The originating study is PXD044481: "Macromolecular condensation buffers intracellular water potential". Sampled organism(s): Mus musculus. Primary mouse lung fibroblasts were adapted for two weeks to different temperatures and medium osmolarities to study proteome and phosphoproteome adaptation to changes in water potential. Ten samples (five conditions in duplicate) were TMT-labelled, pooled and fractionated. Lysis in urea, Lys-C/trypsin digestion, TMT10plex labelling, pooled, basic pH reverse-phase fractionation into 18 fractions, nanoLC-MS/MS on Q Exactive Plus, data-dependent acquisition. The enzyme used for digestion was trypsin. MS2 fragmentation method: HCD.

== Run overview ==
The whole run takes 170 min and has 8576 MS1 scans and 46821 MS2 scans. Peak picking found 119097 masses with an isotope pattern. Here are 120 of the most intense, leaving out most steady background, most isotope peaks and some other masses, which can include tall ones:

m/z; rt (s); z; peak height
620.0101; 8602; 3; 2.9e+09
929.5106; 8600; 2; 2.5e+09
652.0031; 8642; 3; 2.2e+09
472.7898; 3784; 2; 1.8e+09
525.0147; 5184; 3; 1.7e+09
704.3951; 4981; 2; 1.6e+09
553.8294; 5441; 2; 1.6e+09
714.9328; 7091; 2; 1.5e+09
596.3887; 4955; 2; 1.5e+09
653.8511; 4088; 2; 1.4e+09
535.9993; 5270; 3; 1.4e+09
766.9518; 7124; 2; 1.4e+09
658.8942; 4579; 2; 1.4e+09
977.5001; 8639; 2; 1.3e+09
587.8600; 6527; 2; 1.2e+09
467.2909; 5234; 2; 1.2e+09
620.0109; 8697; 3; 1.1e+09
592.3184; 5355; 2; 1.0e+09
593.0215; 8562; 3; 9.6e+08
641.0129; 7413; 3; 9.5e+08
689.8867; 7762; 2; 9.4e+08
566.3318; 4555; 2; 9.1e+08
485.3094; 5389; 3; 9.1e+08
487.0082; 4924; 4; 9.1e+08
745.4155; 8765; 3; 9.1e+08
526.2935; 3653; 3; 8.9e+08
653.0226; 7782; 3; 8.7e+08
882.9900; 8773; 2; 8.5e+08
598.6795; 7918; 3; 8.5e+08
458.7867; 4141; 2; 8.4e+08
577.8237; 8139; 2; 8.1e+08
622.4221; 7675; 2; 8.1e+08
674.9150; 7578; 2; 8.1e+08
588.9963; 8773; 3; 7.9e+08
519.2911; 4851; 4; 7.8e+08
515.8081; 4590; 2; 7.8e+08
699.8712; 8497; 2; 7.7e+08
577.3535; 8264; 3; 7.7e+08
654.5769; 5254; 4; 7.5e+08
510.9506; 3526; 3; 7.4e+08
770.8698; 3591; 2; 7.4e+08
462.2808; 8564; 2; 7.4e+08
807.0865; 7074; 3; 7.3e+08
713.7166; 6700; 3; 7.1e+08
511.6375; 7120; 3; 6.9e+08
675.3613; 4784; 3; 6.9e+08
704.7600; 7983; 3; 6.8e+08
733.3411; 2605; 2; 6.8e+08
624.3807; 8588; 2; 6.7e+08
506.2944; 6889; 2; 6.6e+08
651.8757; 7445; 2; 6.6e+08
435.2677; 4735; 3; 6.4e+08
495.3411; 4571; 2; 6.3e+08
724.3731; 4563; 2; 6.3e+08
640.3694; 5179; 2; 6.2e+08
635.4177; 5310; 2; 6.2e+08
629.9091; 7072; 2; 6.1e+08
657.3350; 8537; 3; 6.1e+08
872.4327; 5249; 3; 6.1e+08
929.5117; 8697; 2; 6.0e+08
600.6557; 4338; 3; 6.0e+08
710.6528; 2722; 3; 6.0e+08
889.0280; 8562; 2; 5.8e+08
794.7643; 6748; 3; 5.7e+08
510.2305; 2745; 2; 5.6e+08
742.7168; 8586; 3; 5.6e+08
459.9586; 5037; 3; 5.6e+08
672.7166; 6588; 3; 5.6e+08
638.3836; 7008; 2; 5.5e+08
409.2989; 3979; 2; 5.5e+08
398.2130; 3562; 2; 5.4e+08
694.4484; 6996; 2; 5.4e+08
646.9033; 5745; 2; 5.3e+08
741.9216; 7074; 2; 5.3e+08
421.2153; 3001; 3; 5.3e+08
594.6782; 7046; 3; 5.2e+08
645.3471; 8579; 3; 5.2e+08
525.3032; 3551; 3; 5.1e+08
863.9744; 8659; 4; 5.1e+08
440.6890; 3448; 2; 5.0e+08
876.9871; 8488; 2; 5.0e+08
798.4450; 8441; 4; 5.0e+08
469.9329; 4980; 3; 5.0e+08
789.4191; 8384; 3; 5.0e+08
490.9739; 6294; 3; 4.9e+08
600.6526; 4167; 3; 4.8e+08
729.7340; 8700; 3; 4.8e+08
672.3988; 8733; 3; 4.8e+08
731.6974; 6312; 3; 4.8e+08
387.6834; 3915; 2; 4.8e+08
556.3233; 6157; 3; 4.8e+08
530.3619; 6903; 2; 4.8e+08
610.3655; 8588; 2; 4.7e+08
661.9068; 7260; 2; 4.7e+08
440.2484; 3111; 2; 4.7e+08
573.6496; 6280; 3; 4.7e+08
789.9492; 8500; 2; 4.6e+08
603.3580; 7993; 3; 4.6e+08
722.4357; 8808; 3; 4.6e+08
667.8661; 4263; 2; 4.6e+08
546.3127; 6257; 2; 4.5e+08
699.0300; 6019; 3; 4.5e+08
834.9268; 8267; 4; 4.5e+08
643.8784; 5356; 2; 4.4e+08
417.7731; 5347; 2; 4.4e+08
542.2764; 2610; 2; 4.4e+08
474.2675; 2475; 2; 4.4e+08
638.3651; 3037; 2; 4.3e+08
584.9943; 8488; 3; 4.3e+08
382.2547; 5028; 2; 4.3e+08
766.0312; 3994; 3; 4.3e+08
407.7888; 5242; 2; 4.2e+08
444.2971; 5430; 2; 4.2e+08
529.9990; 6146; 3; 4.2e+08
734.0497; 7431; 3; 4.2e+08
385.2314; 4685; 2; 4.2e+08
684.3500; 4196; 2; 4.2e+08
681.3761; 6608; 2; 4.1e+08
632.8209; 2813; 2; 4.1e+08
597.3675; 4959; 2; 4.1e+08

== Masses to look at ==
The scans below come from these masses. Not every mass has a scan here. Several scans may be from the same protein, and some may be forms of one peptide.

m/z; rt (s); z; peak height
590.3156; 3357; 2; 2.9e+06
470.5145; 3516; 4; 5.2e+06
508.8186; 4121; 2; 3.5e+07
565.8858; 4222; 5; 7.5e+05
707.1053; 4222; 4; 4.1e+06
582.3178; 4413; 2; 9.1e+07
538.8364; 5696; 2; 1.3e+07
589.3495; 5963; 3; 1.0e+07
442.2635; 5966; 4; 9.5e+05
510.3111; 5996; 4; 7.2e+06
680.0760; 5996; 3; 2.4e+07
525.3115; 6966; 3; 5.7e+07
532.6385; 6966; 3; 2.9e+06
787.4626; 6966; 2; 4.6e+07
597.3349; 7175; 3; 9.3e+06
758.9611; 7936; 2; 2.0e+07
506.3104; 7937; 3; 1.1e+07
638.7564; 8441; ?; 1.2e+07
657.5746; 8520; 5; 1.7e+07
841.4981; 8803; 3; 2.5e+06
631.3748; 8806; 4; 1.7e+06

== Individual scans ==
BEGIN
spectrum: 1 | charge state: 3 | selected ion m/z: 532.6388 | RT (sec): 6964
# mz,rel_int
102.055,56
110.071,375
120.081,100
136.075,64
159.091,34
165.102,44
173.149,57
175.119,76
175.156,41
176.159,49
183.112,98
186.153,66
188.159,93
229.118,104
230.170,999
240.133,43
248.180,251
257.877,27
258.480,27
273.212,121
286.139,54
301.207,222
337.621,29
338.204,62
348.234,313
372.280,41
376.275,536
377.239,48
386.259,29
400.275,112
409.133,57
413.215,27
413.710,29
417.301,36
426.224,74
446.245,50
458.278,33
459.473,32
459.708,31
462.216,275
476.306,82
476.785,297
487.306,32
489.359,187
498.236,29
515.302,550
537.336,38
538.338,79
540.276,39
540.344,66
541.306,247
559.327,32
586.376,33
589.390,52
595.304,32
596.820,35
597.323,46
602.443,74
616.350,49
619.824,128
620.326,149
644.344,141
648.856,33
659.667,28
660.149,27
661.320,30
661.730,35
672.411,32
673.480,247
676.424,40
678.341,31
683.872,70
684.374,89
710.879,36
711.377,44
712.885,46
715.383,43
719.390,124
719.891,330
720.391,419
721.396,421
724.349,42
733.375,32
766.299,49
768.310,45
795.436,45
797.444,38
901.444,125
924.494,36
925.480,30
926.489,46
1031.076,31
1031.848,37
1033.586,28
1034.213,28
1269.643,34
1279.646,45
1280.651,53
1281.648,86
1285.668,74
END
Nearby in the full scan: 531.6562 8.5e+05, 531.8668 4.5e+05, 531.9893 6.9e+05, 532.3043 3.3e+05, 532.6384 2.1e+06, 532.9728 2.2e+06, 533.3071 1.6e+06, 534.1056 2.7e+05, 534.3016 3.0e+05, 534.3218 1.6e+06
Interpretation: (tmt)-AVDEAADALLK(tmt) with a sodium ion in place of a proton (+21.982 Da); the site is not settled (probable)
Fragment assignments: 376.275 [y1+], 489.359 [y2+], 602.443 [y3+], 673.480 [y4+], 476.785 [y7++], 541.306 [y8++], 301.207 [b1+], 400.275 [b2+], 515.302 [b3+], 644.344 [b4+], 715.383 [b5+], 273.212 [a1+], 372.280 [a2+], 487.306 [a3+], 616.350 [a4+], 409.133 [EAAD(na) internal], 102.055 [immonium E], 230.170 [whole tag]

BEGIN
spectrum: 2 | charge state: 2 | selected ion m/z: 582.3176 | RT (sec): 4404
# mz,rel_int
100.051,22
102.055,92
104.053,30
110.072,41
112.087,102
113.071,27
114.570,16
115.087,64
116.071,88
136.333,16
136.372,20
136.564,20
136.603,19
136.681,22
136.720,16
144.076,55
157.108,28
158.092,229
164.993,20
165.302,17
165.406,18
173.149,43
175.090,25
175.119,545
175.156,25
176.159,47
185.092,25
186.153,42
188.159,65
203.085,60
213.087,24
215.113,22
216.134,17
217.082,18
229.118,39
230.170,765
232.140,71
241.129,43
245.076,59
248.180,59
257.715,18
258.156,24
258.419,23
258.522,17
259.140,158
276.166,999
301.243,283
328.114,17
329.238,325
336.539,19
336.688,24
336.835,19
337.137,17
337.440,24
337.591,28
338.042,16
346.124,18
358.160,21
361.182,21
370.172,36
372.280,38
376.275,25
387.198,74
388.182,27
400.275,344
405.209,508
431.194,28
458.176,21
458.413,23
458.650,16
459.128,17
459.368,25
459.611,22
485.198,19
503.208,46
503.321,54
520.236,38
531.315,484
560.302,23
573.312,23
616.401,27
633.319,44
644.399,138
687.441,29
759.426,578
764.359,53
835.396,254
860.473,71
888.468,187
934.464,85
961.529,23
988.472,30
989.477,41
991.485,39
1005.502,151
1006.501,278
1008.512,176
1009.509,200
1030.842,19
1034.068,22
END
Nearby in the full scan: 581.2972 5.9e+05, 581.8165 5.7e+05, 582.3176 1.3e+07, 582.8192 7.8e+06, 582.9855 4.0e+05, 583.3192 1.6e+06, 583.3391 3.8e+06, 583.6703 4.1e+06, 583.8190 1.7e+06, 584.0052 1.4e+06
Interpretation: (tmt)-VAMIDETR (secure)
Fragment assignments: 175.119 [y1+], 276.166 [y2+], 405.209 [y3+], 520.236 [y4+], 633.319 [y5+], 764.359 [y6+], 835.396 [y7+], 329.238 [b1+], 400.275 [b2+], 531.315 [b3+], 644.399 [b4+], 759.426 [b5+], 888.468 [b6+], 157.108 [y1-H2O+], 158.092 [y1-NH3+], 258.156 [y2-H2O+], 259.140 [y2-NH3+], 387.198 [y3-H2O+], 388.182 [y3-NH3+], 503.208 [y4-NH3+], 301.243 [a1+], 372.280 [a2+], 503.321 [a3+], 616.401 [a4+], 860.473 [a6+], 573.312 [parent-H2O++], 175.090 [AM-CO internal], 203.085 [AM internal], 217.082 [DE-CO internal], 229.118 [ID internal], 245.076 [DE internal], 328.114 [DET-H2O internal], 346.124 [DET internal], 358.160 [IDE internal], 431.194 [AMID internal], 102.055 [immonium E], 104.053 [immonium M], 112.087 [immonium R-NH3], 230.170 [whole tag]

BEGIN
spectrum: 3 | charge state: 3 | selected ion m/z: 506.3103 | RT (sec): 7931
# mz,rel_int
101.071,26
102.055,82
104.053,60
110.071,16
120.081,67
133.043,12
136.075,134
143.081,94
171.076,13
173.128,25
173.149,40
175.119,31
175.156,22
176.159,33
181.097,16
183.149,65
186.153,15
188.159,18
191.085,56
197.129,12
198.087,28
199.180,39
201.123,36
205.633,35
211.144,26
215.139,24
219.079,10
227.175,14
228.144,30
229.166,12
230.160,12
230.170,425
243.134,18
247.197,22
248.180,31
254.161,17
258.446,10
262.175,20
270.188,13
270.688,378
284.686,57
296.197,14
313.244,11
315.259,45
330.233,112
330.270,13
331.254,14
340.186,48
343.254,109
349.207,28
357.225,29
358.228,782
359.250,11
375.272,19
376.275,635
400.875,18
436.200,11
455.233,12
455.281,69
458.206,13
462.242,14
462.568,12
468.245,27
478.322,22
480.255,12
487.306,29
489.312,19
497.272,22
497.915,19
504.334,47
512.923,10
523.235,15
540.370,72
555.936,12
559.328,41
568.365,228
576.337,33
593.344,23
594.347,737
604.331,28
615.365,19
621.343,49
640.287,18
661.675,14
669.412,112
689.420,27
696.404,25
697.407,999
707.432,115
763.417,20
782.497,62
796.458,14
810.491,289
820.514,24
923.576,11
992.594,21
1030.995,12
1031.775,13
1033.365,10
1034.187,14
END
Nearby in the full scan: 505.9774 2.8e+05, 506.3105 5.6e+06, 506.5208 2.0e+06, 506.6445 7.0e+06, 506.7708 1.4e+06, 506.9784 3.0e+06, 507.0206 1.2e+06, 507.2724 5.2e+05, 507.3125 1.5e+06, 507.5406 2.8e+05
Interpretation: (tmt)-QPIELLSMK(tmt) (secure)
Fragment assignments: 376.275 [y1+], 254.161 [y2++], 594.347 [y3+], 707.432 [y4+], 820.514 [y5+], 358.228 [b1+], 455.281 [b2+], 568.365 [b3+], 697.407 [b4+], 810.491 [b5+], 923.576 [b6+], 359.250 [y1-NH3+], 576.337 [y3-H2O+], 689.420 [y4-H2O+], 992.594 [b7-H2O+], 330.233 [a1+], 540.370 [a3+], 669.412 [a4+], 782.497 [a5+], 173.128 [LS-CO internal], 183.149 [PI-CO internal], 191.085 [SM-CO internal], 199.180 [LL-CO internal], 201.123 [LS internal], 211.144 [PI internal], 215.139 [IE-CO internal], 219.079 [SM internal], 227.175 [LL internal], 243.134 [IE internal], 340.186 [PIE internal], 101.071 [immonium Q], 102.055 [immonium E], 104.053 [immonium M], 230.170 [whole tag]

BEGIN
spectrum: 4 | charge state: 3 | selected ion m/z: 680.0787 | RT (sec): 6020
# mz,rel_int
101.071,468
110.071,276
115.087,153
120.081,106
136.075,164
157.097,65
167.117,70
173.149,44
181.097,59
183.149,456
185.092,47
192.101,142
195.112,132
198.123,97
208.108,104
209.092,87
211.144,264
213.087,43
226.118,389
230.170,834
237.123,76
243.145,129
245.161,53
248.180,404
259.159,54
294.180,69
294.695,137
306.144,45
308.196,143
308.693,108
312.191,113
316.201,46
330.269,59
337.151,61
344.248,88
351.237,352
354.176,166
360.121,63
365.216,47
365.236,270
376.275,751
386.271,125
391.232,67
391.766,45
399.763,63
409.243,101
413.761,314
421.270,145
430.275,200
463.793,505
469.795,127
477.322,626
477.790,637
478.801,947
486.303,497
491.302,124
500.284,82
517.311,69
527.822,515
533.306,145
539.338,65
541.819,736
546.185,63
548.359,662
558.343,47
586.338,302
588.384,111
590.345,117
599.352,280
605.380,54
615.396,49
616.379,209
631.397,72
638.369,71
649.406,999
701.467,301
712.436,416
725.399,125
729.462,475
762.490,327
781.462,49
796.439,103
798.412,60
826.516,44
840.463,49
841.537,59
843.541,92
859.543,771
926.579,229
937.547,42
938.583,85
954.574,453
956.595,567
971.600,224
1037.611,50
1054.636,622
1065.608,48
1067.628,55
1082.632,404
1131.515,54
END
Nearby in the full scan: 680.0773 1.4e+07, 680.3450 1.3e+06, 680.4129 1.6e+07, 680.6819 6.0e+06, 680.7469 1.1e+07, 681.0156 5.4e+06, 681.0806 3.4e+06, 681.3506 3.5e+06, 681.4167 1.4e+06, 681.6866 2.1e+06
Interpretation: (tmt)-RMVIPQQPPLTATK(tmt) (secure)
Fragment assignments: 376.275 [y1+], 477.322 [y2+], 548.359 [y3+], 649.406 [y4+], 762.490 [y5+], 859.543 [y6+], 430.275 [y6++], 956.595 [y7+], 478.801 [y7++], 386.271 [b1+], 517.311 [b2+], 259.159 [b2++], 616.379 [b3+], 308.693 [b3++], 729.462 [b4+], 365.236 [b4++], 826.516 [b5+], 413.761 [b5++], 954.574 [b6+], 477.790 [b6++], 1082.632 [b7+], 541.819 [b7++], 590.345 [b8++], 781.462 [b12++], 631.397 [y4-H2O+], 316.201 [y4-H2O++], 841.537 [y6-H2O+], 421.270 [y6-H2O++], 938.583 [y7-H2O+], 469.795 [y7-H2O++], 1067.628 [y8-NH3+], 500.284 [b2-NH3+], 599.352 [b3-NH3+], 712.436 [b4-NH3+], 937.547 [b6-NH3+], 1065.608 [b7-NH3+], 533.306 [b7-NH3++], 588.384 [a3+], 701.467 [a4+], 926.579 [a6+], 1054.636 [a7+], 167.117 [PP-CO internal], 183.149 [IP-CO internal], 195.112 [PP internal], 198.123 [PQ-CO internal], 211.144 [IP internal], 226.118 [PQ internal], 294.180 [PLT-H2O internal], 308.196 [PPL internal], 312.191 [PLT internal], 354.176 [PQQ internal], 409.243 [PPLT internal], 101.071 [immonium Q], 230.170 [whole tag]

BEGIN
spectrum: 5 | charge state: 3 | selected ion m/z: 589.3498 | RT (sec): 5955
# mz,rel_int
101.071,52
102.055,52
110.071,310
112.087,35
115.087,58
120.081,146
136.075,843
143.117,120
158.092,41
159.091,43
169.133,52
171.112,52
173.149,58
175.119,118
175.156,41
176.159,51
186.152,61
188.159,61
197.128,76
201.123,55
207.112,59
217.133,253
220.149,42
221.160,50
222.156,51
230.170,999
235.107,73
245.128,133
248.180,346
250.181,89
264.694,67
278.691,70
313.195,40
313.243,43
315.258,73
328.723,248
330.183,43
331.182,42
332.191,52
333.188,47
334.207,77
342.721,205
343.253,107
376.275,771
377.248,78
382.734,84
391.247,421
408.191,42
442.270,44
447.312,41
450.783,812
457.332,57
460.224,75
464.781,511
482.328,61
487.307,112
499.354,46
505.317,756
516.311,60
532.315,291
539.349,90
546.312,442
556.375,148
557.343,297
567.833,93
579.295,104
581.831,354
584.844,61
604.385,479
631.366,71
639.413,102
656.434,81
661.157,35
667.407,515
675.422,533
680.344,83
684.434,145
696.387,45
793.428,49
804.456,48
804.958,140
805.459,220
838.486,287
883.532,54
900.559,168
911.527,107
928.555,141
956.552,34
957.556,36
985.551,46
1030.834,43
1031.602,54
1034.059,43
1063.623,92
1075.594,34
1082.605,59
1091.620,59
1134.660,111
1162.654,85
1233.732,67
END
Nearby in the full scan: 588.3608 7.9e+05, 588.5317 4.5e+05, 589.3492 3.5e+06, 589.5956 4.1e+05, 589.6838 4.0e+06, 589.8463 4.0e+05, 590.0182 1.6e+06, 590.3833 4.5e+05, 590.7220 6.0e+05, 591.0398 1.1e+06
Interpretation: (tmt)-LRGQPFYAVEK(tmt) (secure)
Fragment assignments: 376.275 [y1+], 505.317 [y2+], 604.385 [y3+], 675.422 [y4+], 838.486 [y5+], 985.551 [y6+], 1082.605 [y7+], 343.253 [b1+], 499.354 [b2+], 250.181 [b2++], 556.375 [b3+], 278.691 [b3++], 684.434 [b4+], 342.721 [b4++], 391.247 [b5++], 928.555 [b6+], 464.781 [b6++], 1091.620 [b7+], 546.312 [b7++], 1162.654 [b8+], 581.831 [b8++], 631.366 [b9++], 487.307 [y2-H2O+], 482.328 [b2-NH3+], 539.349 [b3-NH3+], 667.407 [b4-NH3+], 334.207 [b4-NH3++], 382.734 [b5-NH3++], 911.527 [b6-NH3+], 315.258 [a1+], 656.434 [a4+], 900.559 [a6+], 1063.623 [a7+], 1134.660 [a8+], 143.117 [AV-CO internal], 171.112 [AV internal], 207.112 [YA-CO internal], 217.133 [PF-CO internal], 235.107 [YA internal], 245.128 [PF internal], 408.191 [PFY internal], 101.071 [immonium Q], 102.055 [immonium E], 112.087 [immonium R-NH3], 120.081 [immonium F], 136.075 [immonium Y], 230.170 [whole tag]

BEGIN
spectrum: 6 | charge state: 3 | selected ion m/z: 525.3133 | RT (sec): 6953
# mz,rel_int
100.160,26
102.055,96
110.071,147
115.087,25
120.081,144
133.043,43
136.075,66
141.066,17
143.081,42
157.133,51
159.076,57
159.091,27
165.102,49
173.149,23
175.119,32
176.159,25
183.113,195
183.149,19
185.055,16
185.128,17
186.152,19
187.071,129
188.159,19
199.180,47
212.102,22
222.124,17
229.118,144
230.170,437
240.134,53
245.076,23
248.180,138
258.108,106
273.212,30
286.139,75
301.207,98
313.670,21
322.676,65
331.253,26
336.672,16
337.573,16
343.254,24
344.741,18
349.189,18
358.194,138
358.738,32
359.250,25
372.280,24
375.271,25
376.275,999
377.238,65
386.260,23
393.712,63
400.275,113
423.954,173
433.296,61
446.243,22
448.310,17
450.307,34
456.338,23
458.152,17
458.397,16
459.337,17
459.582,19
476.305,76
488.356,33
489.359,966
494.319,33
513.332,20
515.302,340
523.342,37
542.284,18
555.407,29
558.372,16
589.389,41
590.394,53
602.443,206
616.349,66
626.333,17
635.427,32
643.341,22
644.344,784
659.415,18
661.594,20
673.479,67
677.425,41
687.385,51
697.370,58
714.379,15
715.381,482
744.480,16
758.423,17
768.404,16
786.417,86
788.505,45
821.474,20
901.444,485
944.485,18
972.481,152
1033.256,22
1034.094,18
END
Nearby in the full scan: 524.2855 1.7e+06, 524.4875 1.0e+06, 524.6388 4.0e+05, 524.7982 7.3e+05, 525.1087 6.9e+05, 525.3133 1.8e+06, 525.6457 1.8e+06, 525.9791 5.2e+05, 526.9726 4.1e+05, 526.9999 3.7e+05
Compared with scan 1, the neutral mass is about 21.98 Da lighter. The peaks in common include that scan's b2+, b3+, b4+, b5+, y1+, y2+, y3+ and y4+.
Interpretation: (tmt)-AVDEAADALLK(tmt) (secure)
Fragment assignments: 376.275 [y1+], 489.359 [y2+], 602.443 [y3+], 673.479 [y4+], 788.505 [y5+], 301.207 [b1+], 400.275 [b2+], 515.302 [b3+], 644.344 [b4+], 715.381 [b5+], 786.417 [b6+], 901.444 [b7+], 972.481 [b8+], 359.250 [y1-NH3+], 626.333 [b4-H2O+], 697.370 [b5-H2O+], 768.404 [b6-H2O+], 273.212 [a1+], 372.280 [a2+], 616.349 [a4+], 687.385 [a5+], 758.423 [a6+], 944.485 [a8+], 115.087 [AA-CO internal], 143.081 [AA internal], 157.133 [AL-CO internal], 159.076 [AD-CO internal], 185.128 [AL internal], 187.071 [AD internal], 245.076 [DE internal], 258.108 [AAD internal], 102.055 [immonium E], 230.170 [whole tag]

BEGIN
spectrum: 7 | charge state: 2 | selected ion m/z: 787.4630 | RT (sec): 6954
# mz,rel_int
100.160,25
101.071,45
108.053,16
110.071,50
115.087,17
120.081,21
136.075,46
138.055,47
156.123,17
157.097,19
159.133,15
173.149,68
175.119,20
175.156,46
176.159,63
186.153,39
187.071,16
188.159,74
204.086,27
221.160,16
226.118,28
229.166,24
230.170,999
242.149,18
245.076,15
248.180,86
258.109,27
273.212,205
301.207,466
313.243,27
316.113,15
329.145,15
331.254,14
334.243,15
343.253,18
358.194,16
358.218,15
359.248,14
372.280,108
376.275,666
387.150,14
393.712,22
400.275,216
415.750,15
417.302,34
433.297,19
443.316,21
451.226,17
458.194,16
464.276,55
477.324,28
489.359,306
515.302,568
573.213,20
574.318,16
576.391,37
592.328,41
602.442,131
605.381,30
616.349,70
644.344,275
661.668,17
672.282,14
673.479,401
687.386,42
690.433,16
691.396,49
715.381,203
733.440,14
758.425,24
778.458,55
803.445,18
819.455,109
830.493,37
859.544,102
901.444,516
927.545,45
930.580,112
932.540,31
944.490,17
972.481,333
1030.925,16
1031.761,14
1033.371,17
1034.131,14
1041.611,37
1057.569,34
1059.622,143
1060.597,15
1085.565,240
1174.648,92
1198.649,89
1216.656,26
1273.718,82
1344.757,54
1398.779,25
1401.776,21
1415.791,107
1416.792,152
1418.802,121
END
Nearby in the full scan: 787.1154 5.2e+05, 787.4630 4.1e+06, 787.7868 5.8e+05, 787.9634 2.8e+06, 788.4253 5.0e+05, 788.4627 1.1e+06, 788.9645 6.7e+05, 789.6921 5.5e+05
Same neutral mass as scan 6, at another charge and at about the same time. The peaks in common include scan 6's b4+, b5+, b7+, b8+, y1+, y2+, y3+ and y4+.
Interpretation: (tmt)-AVDEAADALLK(tmt) (secure)
Fragment assignments: 376.275 [y1+], 489.359 [y2+], 602.442 [y3+], 673.479 [y4+], 859.544 [y6+], 930.580 [y7+], 1059.622 [y8+], 1174.648 [y9+], 1273.718 [y10+], 301.207 [b1+], 400.275 [b2+], 515.302 [b3+], 644.344 [b4+], 715.381 [b5+], 901.444 [b7+], 972.481 [b8+], 1085.565 [b9+], 1198.649 [b10+], 359.248 [y1-NH3+], 1041.611 [y8-H2O+], 273.212 [a1+], 372.280 [a2+], 616.349 [a4+], 687.386 [a5+], 944.490 [a8+], 1057.569 [a9+], 778.458 [parent-H2O++], 187.071 [AD internal], 245.076 [DE internal], 258.109 [AAD internal], 316.113 [DEA internal], 329.145 [AADA internal], 387.150 [DEAA internal], 230.170 [whole tag]

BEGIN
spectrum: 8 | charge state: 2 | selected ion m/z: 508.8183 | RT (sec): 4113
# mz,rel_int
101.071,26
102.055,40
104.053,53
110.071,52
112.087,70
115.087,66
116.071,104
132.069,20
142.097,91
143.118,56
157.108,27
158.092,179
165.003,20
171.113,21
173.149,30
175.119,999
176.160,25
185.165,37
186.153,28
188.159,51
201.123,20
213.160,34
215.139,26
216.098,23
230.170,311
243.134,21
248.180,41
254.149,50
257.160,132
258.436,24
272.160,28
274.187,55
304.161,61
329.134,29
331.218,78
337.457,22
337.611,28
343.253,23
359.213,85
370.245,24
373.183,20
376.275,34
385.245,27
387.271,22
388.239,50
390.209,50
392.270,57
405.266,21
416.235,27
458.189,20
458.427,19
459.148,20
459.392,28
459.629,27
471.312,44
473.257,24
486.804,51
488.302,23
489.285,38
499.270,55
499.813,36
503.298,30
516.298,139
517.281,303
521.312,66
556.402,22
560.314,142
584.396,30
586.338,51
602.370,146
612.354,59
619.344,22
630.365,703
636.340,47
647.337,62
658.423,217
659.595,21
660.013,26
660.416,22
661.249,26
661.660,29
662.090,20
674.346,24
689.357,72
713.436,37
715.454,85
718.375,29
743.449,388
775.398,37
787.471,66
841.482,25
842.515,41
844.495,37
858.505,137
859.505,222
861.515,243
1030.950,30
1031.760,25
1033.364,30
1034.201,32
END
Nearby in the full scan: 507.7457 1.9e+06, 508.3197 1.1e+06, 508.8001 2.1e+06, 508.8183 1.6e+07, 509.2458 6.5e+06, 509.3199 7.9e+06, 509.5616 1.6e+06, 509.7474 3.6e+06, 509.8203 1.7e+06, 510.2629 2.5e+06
Interpretation: (tmt)-EGTLIVR (secure)
Fragment assignments: 175.119 [y1+], 274.187 [y2+], 387.271 [y3+], 658.423 [y6+], 359.213 [b1+], 416.235 [b2+], 517.281 [b3+], 630.365 [b4+], 743.449 [b5+], 842.515 [b6+], 157.108 [y1-H2O+], 158.092 [y1-NH3+], 257.160 [y2-NH3+], 370.245 [y3-NH3+], 499.270 [b3-H2O+], 612.354 [b4-H2O+], 331.218 [a1+], 388.239 [a2+], 489.285 [a3+], 602.370 [a4+], 715.454 [a5+], 499.813 [parent-H2O++], 185.165 [IV-CO internal], 213.160 [IV internal], 215.139 [TL internal], 254.149 [GTL-H2O internal], 272.160 [GTL internal], 385.245 [GTLI internal], 102.055 [immonium E], 112.087 [immonium R-NH3], 230.170 [whole tag]

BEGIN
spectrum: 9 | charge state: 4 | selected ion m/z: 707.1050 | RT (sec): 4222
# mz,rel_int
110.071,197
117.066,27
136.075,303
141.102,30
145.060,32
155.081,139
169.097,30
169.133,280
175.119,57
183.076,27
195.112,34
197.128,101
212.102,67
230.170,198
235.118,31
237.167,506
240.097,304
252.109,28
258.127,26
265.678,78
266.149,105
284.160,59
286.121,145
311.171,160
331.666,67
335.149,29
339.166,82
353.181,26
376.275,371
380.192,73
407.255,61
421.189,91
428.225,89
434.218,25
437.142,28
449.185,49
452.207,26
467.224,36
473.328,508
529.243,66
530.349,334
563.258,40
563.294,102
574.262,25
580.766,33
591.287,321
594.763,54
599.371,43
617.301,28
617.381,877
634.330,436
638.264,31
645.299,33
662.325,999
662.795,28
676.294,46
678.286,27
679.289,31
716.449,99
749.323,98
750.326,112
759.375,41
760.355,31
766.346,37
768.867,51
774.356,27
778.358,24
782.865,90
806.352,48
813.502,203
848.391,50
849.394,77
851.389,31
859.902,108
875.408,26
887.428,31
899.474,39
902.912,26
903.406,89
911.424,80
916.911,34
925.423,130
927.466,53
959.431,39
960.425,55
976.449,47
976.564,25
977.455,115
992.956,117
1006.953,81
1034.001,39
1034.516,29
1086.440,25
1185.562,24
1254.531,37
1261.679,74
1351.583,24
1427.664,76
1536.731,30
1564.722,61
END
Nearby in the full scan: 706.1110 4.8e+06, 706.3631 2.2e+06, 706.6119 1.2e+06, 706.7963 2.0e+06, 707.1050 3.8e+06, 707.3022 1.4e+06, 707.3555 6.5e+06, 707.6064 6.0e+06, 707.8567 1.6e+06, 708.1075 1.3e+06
Interpretation: REAAYAPPASGNQNHPGMYPVSGPK(tmt) (secure)
Fragment assignments: 376.275 [y1+], 473.328 [y2+], 237.167 [y2++], 530.349 [y3+], 265.678 [y3++], 617.381 [y4+], 716.449 [y5+], 813.502 [y6+], 407.255 [y6++], 976.564 [y7+], 1261.679 [y10+], 428.225 [b4+], 591.287 [b5+], 662.325 [b6+], 331.666 [b6++], 759.375 [b7+], 380.192 [b7++], 927.466 [b9+], 1185.562 [b12+], 1427.664 [b14+], 1564.722 [b15+], 782.865 [b15++], 859.902 [b17++], 925.423 [b18++], 1006.953 [b19++], 599.371 [y4-H2O+], 574.262 [b5-NH3+], 645.299 [b6-NH3+], 774.356 [b15-NH3++], 851.389 [b17-NH3++], 916.911 [b18-NH3++], 563.294 [a5+], 634.330 [a6+], 899.474 [a9+], 1536.731 [a15+], 117.066 [SG-CO internal], 141.102 [AP-CO internal], 145.060 [SG internal], 155.081 [PG internal], 169.097 [AP internal], 169.133 [PV-CO internal], 195.112 [PP internal], 197.128 [PV internal], 235.118 [HP internal], 252.109 [NH internal], 266.149 [APP internal], 284.160 [PVS internal], 286.121 [PGM internal], 353.181 [PPAS internal], 449.185 [PGMY internal], 110.071 [immonium H], 136.075 [immonium Y], 230.170 [whole tag]

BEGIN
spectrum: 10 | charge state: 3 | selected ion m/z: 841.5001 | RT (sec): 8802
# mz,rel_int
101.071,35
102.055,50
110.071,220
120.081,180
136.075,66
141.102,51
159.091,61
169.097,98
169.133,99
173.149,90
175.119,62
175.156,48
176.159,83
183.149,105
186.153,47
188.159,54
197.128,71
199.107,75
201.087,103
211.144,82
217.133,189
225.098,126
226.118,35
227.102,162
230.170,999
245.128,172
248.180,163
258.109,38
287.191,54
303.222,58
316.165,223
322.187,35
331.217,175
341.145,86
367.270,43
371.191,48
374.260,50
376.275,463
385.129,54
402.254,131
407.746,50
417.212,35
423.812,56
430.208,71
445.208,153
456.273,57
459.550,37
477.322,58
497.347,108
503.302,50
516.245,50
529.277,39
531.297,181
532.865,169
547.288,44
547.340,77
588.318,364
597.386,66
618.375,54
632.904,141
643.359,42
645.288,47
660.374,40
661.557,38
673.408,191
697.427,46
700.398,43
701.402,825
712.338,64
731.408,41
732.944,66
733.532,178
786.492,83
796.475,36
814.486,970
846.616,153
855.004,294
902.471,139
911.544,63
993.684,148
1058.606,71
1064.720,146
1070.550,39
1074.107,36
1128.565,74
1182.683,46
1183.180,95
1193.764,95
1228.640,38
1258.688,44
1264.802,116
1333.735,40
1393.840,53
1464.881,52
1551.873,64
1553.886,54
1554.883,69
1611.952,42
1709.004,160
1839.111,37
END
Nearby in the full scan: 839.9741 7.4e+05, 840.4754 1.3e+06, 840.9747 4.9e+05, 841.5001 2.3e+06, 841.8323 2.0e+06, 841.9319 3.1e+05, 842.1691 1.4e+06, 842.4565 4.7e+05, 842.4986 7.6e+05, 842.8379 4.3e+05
Interpretation: (tmt)-TAEGLLPFAEAEAFLK(tmt)K(tmt) (secure)
Fragment assignments: 376.275 [y1+], 733.532 [y2+], 367.270 [y2++], 846.616 [y3+], 423.812 [y3++], 993.684 [y4+], 497.347 [y4++], 1064.720 [y5+], 532.865 [y5++], 1193.764 [y6+], 597.386 [y6++], 1264.802 [y7+], 632.904 [y7++], 1393.840 [y8+], 697.427 [y8++], 1464.881 [y9+], 732.944 [y9++], 1611.952 [y10+], 1709.004 [y11+], 855.004 [y11++], 331.217 [b1+], 402.254 [b2+], 531.297 [b3+], 588.318 [b4+], 701.402 [b5+], 814.486 [b6+], 911.544 [b7+], 1058.606 [b8+], 1258.688 [b10+], 1074.107 [b16++], 796.475 [b6-H2O+], 303.222 [a1+], 374.260 [a2+], 503.302 [a3+], 673.408 [a5+], 786.492 [a6+], 183.149 [LP-CO internal], 201.087 [AE internal], 211.144 [LP internal], 217.133 [PF-CO internal], 245.128 [PF internal], 258.109 [AEG internal], 316.165 [PFA internal], 371.191 [AEGL internal], 445.208 [PFAE internal], 516.245 [PFAEA internal], 645.288 [PFAEAE internal], 102.055 [immonium E], 120.081 [immonium F], 230.170 [whole tag]

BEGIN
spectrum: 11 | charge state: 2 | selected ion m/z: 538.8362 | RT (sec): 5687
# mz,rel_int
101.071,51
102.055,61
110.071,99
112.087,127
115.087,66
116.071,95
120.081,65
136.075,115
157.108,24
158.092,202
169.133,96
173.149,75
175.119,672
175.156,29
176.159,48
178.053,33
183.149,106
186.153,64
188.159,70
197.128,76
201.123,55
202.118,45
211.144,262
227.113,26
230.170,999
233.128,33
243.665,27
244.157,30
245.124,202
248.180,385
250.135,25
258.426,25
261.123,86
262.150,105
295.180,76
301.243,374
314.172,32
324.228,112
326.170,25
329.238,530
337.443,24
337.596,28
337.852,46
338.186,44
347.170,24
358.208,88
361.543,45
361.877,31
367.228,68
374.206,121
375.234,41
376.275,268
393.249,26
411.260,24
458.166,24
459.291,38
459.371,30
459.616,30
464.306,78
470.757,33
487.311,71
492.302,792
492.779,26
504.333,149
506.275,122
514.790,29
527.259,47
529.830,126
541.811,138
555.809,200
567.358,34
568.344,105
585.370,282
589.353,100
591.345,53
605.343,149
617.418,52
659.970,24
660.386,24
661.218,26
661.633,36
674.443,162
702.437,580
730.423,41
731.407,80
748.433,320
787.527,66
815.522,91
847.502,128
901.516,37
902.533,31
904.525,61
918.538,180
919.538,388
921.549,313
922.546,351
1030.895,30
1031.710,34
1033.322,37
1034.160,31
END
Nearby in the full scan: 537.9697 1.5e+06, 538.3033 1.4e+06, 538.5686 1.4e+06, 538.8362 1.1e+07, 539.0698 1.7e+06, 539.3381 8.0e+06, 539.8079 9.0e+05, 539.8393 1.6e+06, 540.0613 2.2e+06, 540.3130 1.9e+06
Interpretation: (tmt)-VYPLISR (secure)
Fragment assignments: 175.119 [y1+], 262.150 [y2+], 375.234 [y3+], 585.370 [y5+], 748.433 [y6+], 329.238 [b1+], 492.302 [b2+], 589.353 [b3+], 702.437 [b4+], 815.522 [b5+], 157.108 [y1-H2O+], 158.092 [y1-NH3+], 245.124 [y2-NH3+], 358.208 [y3-NH3+], 567.358 [y5-H2O+], 568.344 [y5-NH3+], 730.423 [y6-H2O+], 731.407 [y6-NH3+], 301.243 [a1+], 464.306 [a2+], 674.443 [a4+], 787.527 [a5+], 529.830 [parent-H2O++], 183.149 [PL-CO internal], 201.123 [IS internal], 211.144 [PL internal], 233.128 [YP-CO internal], 261.123 [YP internal], 324.228 [PLI internal], 374.206 [YPL internal], 411.260 [PLIS internal], 112.087 [immonium R-NH3], 136.075 [immonium Y], 230.170 [whole tag]

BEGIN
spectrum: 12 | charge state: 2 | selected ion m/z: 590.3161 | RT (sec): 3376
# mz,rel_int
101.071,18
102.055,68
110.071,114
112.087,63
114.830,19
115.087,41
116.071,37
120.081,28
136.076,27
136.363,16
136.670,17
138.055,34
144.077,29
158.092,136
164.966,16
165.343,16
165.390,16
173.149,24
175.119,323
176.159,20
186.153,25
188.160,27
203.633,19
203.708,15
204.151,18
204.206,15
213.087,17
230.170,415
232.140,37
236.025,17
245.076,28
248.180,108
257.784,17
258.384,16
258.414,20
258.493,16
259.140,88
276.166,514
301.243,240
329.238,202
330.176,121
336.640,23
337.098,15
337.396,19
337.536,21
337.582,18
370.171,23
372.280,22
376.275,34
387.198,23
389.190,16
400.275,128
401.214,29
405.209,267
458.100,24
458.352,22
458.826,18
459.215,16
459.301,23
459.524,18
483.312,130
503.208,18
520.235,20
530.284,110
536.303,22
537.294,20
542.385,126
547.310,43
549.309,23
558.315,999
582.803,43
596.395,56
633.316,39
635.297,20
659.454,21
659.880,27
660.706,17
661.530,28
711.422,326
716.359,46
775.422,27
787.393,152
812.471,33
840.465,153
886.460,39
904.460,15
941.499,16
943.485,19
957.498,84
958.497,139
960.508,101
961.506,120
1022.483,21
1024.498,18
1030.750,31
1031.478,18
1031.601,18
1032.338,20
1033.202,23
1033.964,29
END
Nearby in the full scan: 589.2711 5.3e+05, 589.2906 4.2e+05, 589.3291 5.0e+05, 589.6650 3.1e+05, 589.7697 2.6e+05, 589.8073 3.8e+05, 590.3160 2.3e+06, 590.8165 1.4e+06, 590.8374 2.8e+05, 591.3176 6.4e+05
Relative to scan 2, this peptide measures about 16.00 Da heavier. Shared peaks include that scan's b1+, b2+, y1+, y2+, y3+, y4+ and y5+. Shifted by that mass: scan 2's b3+ to 547.310, b5+ to 775.422, b6+ to 904.460.
Interpretation: (tmt)-VAM(ox)IDETR (secure)
Fragment assignments: 175.119 [y1+], 276.166 [y2+], 405.209 [y3+], 520.235 [y4+], 633.316 [y5+], 329.238 [b1+], 400.275 [b2+], 547.310 [b3+], 775.422 [b5+], 904.460 [b6+], 158.092 [y1-NH3+], 259.140 [y2-NH3+], 387.198 [y3-H2O+], 503.208 [y4-NH3+], 716.359 [y6-CH4SO+], 787.393 [y7-CH4SO+], 483.312 [b3-CH4SO+], 596.395 [b4-CH4SO+], 711.422 [b5-CH4SO+], 840.465 [b6-CH4SO+], 886.460 [b6-H2O+], 301.243 [a1+], 372.280 [a2+], 558.315 [parent-CH4SO++], 102.055 [immonium E], 112.087 [immonium R-NH3], 230.170 [whole tag]

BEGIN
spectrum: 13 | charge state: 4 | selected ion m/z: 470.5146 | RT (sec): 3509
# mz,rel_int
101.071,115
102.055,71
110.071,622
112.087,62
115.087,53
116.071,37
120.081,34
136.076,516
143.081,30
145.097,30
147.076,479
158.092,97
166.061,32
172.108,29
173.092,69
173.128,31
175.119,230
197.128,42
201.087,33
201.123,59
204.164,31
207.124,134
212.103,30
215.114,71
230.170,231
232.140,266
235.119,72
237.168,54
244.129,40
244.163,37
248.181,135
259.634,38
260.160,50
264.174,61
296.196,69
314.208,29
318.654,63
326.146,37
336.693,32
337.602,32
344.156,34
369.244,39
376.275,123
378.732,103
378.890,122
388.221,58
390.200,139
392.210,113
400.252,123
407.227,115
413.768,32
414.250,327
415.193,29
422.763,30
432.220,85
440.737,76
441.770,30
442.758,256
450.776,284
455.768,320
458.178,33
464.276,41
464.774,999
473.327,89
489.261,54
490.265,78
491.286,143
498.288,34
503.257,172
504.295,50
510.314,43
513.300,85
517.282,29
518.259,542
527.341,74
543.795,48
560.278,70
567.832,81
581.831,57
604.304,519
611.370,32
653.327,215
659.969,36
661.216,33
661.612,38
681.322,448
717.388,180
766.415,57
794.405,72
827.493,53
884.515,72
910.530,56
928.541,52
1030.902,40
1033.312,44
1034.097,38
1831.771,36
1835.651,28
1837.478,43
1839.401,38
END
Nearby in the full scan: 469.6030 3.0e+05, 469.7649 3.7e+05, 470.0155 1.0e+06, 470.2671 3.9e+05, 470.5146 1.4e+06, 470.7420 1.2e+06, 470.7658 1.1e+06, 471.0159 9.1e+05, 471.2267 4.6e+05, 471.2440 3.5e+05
Interpretation: (tmt)-REIAGATPHITAAEGR (secure)
Fragment assignments: 175.119 [y1+], 232.140 [y2+], 432.220 [y4+], 503.257 [y5+], 604.304 [y6+], 717.388 [y7+], 378.732 [b5++], 827.493 [b6+], 414.250 [b6++], 928.541 [b7+], 464.774 [b7++], 513.300 [b8++], 581.831 [b9++], 388.221 [b9+++], 158.092 [y1-NH3+], 215.114 [y2-NH3+], 344.156 [y3-NH3+], 415.193 [y4-NH3+], 518.259 [y10-NH3++], 498.288 [b2-NH3+], 611.370 [b3-NH3+], 910.530 [b7-H2O+], 455.768 [b7-H2O++], 504.295 [b8-H2O++], 115.087 [AA-CO internal], 143.081 [AA internal], 145.097 [AT-CO internal], 173.092 [AT internal], 201.087 [AE internal], 207.124 [PH-CO internal], 235.119 [PH internal], 244.129 [TAA internal], 102.055 [immonium E], 110.071 [immonium H], 112.087 [immonium R-NH3], 230.170 [whole tag]

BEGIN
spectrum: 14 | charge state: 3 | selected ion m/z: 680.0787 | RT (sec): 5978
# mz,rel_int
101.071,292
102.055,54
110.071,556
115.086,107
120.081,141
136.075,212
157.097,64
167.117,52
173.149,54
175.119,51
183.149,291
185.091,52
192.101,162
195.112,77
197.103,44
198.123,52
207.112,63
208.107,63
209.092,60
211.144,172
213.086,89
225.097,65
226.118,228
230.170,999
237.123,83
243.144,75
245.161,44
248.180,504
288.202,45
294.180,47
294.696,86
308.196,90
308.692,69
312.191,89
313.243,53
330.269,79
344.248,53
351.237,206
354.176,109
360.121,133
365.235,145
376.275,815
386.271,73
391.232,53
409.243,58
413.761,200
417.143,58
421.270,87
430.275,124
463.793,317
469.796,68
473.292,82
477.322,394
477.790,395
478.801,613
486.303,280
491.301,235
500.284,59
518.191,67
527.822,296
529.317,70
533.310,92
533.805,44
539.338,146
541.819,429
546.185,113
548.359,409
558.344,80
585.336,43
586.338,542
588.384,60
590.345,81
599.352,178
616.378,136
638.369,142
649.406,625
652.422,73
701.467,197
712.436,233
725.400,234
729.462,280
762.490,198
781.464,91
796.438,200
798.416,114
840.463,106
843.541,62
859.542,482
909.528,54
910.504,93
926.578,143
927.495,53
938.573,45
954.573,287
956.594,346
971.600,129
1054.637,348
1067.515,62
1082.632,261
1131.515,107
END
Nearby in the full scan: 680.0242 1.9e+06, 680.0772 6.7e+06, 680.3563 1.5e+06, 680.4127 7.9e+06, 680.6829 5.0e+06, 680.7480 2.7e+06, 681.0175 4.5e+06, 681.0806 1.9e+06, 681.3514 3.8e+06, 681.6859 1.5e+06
The same precursor as scan 4. Recurring here: scan 4's y2+, y3+, y4+, y5+, y6+, y6++, y7+ and y7++.
Interpretation: (tmt)-RMVIPQQPPLTATK(tmt) (secure)
Fragment assignments: 376.275 [y1+], 477.322 [y2+], 548.359 [y3+], 649.406 [y4+], 762.490 [y5+], 859.542 [y6+], 430.275 [y6++], 956.594 [y7+], 478.801 [y7++], 386.271 [b1+], 616.378 [b3+], 308.692 [b3++], 729.462 [b4+], 365.235 [b4++], 413.761 [b5++], 954.573 [b6+], 477.790 [b6++], 1082.632 [b7+], 541.819 [b7++], 590.345 [b8++], 421.270 [y6-H2O++], 469.796 [y7-H2O++], 500.284 [b2-NH3+], 599.352 [b3-NH3+], 712.436 [b4-NH3+], 533.310 [b7-NH3++], 588.384 [a3+], 701.467 [a4+], 926.578 [a6+], 1054.637 [a7+], 167.117 [PP-CO internal], 183.149 [IP-CO internal], 195.112 [PP internal], 198.123 [PQ-CO internal], 211.144 [IP internal], 226.118 [PQ internal], 294.180 [PLT-H2O internal], 308.196 [PPL internal], 312.191 [PLT internal], 354.176 [PQQ internal], 409.243 [PPLT internal], 101.071 [immonium Q], 230.170 [whole tag]

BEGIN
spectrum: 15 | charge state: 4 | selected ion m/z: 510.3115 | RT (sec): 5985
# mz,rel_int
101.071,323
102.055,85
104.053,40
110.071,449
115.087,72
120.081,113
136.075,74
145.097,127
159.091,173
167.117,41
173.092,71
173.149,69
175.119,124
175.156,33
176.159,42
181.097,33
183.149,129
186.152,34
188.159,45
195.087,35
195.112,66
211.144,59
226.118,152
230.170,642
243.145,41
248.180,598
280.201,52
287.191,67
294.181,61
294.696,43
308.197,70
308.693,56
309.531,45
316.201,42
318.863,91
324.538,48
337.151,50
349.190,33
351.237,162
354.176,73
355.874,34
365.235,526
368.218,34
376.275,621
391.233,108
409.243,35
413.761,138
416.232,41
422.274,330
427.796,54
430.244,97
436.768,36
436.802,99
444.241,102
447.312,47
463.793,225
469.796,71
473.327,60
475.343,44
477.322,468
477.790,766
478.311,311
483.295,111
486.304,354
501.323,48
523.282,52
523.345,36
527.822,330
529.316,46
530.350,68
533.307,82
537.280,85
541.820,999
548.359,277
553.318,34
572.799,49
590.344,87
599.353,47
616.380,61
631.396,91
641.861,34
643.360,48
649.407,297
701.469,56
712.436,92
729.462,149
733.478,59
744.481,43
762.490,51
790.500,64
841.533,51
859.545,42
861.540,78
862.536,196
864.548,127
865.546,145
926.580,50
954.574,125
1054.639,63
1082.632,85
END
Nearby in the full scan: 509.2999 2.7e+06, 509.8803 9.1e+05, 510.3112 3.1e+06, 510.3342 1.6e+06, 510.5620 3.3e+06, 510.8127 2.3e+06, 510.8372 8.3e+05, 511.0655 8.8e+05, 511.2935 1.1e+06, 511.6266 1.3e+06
The same neutral mass as scan 4, at another charge. Recurring here: scan 4's b7++, b8++, y1+, y2+, y3+, y4+, y5+ and y6+.
Interpretation: (tmt)-RMVIPQQPPLTATK(tmt) (secure)
Fragment assignments: 376.275 [y1+], 477.322 [y2+], 548.359 [y3+], 649.407 [y4+], 762.490 [y5+], 859.545 [y6+], 616.380 [b3+], 308.693 [b3++], 729.462 [b4+], 365.235 [b4++], 413.761 [b5++], 954.574 [b6+], 477.790 [b6++], 1082.632 [b7+], 541.820 [b7++], 590.344 [b8++], 530.350 [y3-H2O+], 631.396 [y4-H2O+], 316.201 [y4-H2O++], 744.481 [y5-H2O+], 841.533 [y6-H2O+], 469.796 [y7-H2O++], 599.353 [b3-NH3+], 712.436 [b4-NH3+], 533.307 [b7-NH3++], 701.469 [a4+], 926.580 [a6+], 1054.639 [a7+], 308.197 [PPL internal], 354.176 [PQQ internal], 409.243 [PPLT internal], 101.071 [immonium Q], 104.053 [immonium M], 230.170 [whole tag]

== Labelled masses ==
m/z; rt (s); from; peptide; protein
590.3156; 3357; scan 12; (tmt)-VAM(ox)IDETR; Immt
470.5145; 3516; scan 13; (tmt)-REIAGATPHITAAEGR; Immt
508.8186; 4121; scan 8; (tmt)-EGTLIVR; Map4k4 (or a close relative)
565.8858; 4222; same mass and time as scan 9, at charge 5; REAAYAPPASGNQNHPGMYPVSGPK(tmt); Lpp
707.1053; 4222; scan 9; REAAYAPPASGNQNHPGMYPVSGPK(tmt); Lpp
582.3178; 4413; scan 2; (tmt)-VAMIDETR; Immt
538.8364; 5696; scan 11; (tmt)-VYPLISR; Map4k4
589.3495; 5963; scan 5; (tmt)-LRGQPFYAVEK(tmt); Lpp
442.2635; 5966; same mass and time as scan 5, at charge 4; (tmt)-LRGQPFYAVEK(tmt); Lpp
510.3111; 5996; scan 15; (tmt)-RMVIPQQPPLTATK(tmt); Lpp
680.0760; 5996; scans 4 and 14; (tmt)-RMVIPQQPPLTATK(tmt); Lpp
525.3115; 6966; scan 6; (tmt)-AVDEAADALLK(tmt); Immt
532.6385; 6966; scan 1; (tmt)-AVDEAADALLK(tmt) with a sodium ion in place of a proton (+21.982 Da); the site is not settled; Immt
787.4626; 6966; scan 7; (tmt)-AVDEAADALLK(tmt); Immt
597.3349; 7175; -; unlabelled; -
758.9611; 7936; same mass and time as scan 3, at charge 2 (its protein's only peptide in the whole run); (tmt)-QPIELLSMK(tmt); Bcas2 (rests on one peptide)
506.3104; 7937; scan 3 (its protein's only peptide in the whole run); (tmt)-QPIELLSMK(tmt); Bcas2 (rests on one peptide)
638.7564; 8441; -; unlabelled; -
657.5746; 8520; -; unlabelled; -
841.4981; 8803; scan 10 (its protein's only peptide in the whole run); (tmt)-TAEGLLPFAEAEAFLK(tmt)K(tmt); Map7d1 (rests on one peptide)
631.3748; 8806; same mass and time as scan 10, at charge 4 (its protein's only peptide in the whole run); (tmt)-TAEGLLPFAEAEAFLK(tmt)K(tmt); Map7d1 (rests on one peptide)

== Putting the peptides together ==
- Scans 1, 2, 6, 7, 12 and 13: 3 peptides of MICOS complex subunit Mic60 (Immt, Q8CAQ8). These scans cover residues 286-296, 314-329 and 644-651 of its 757 residues.
- Scans 4, 5, 9, 14 and 15: 3 peptides of Lipoma-preferred partner homolog (Lpp, Q8BFW7). These scans cover residues 164-177, 329-353 and 452-462 of its 613 residues.
- Scans 8 and 11: 2 peptides of Mitogen-activated protein kinase kinase kinase kinase 4 (Map4k4, P97820). These scans cover residues 826-832 and 952-958 of its 1233 residues. 1 of the peptides could also come from a close relative.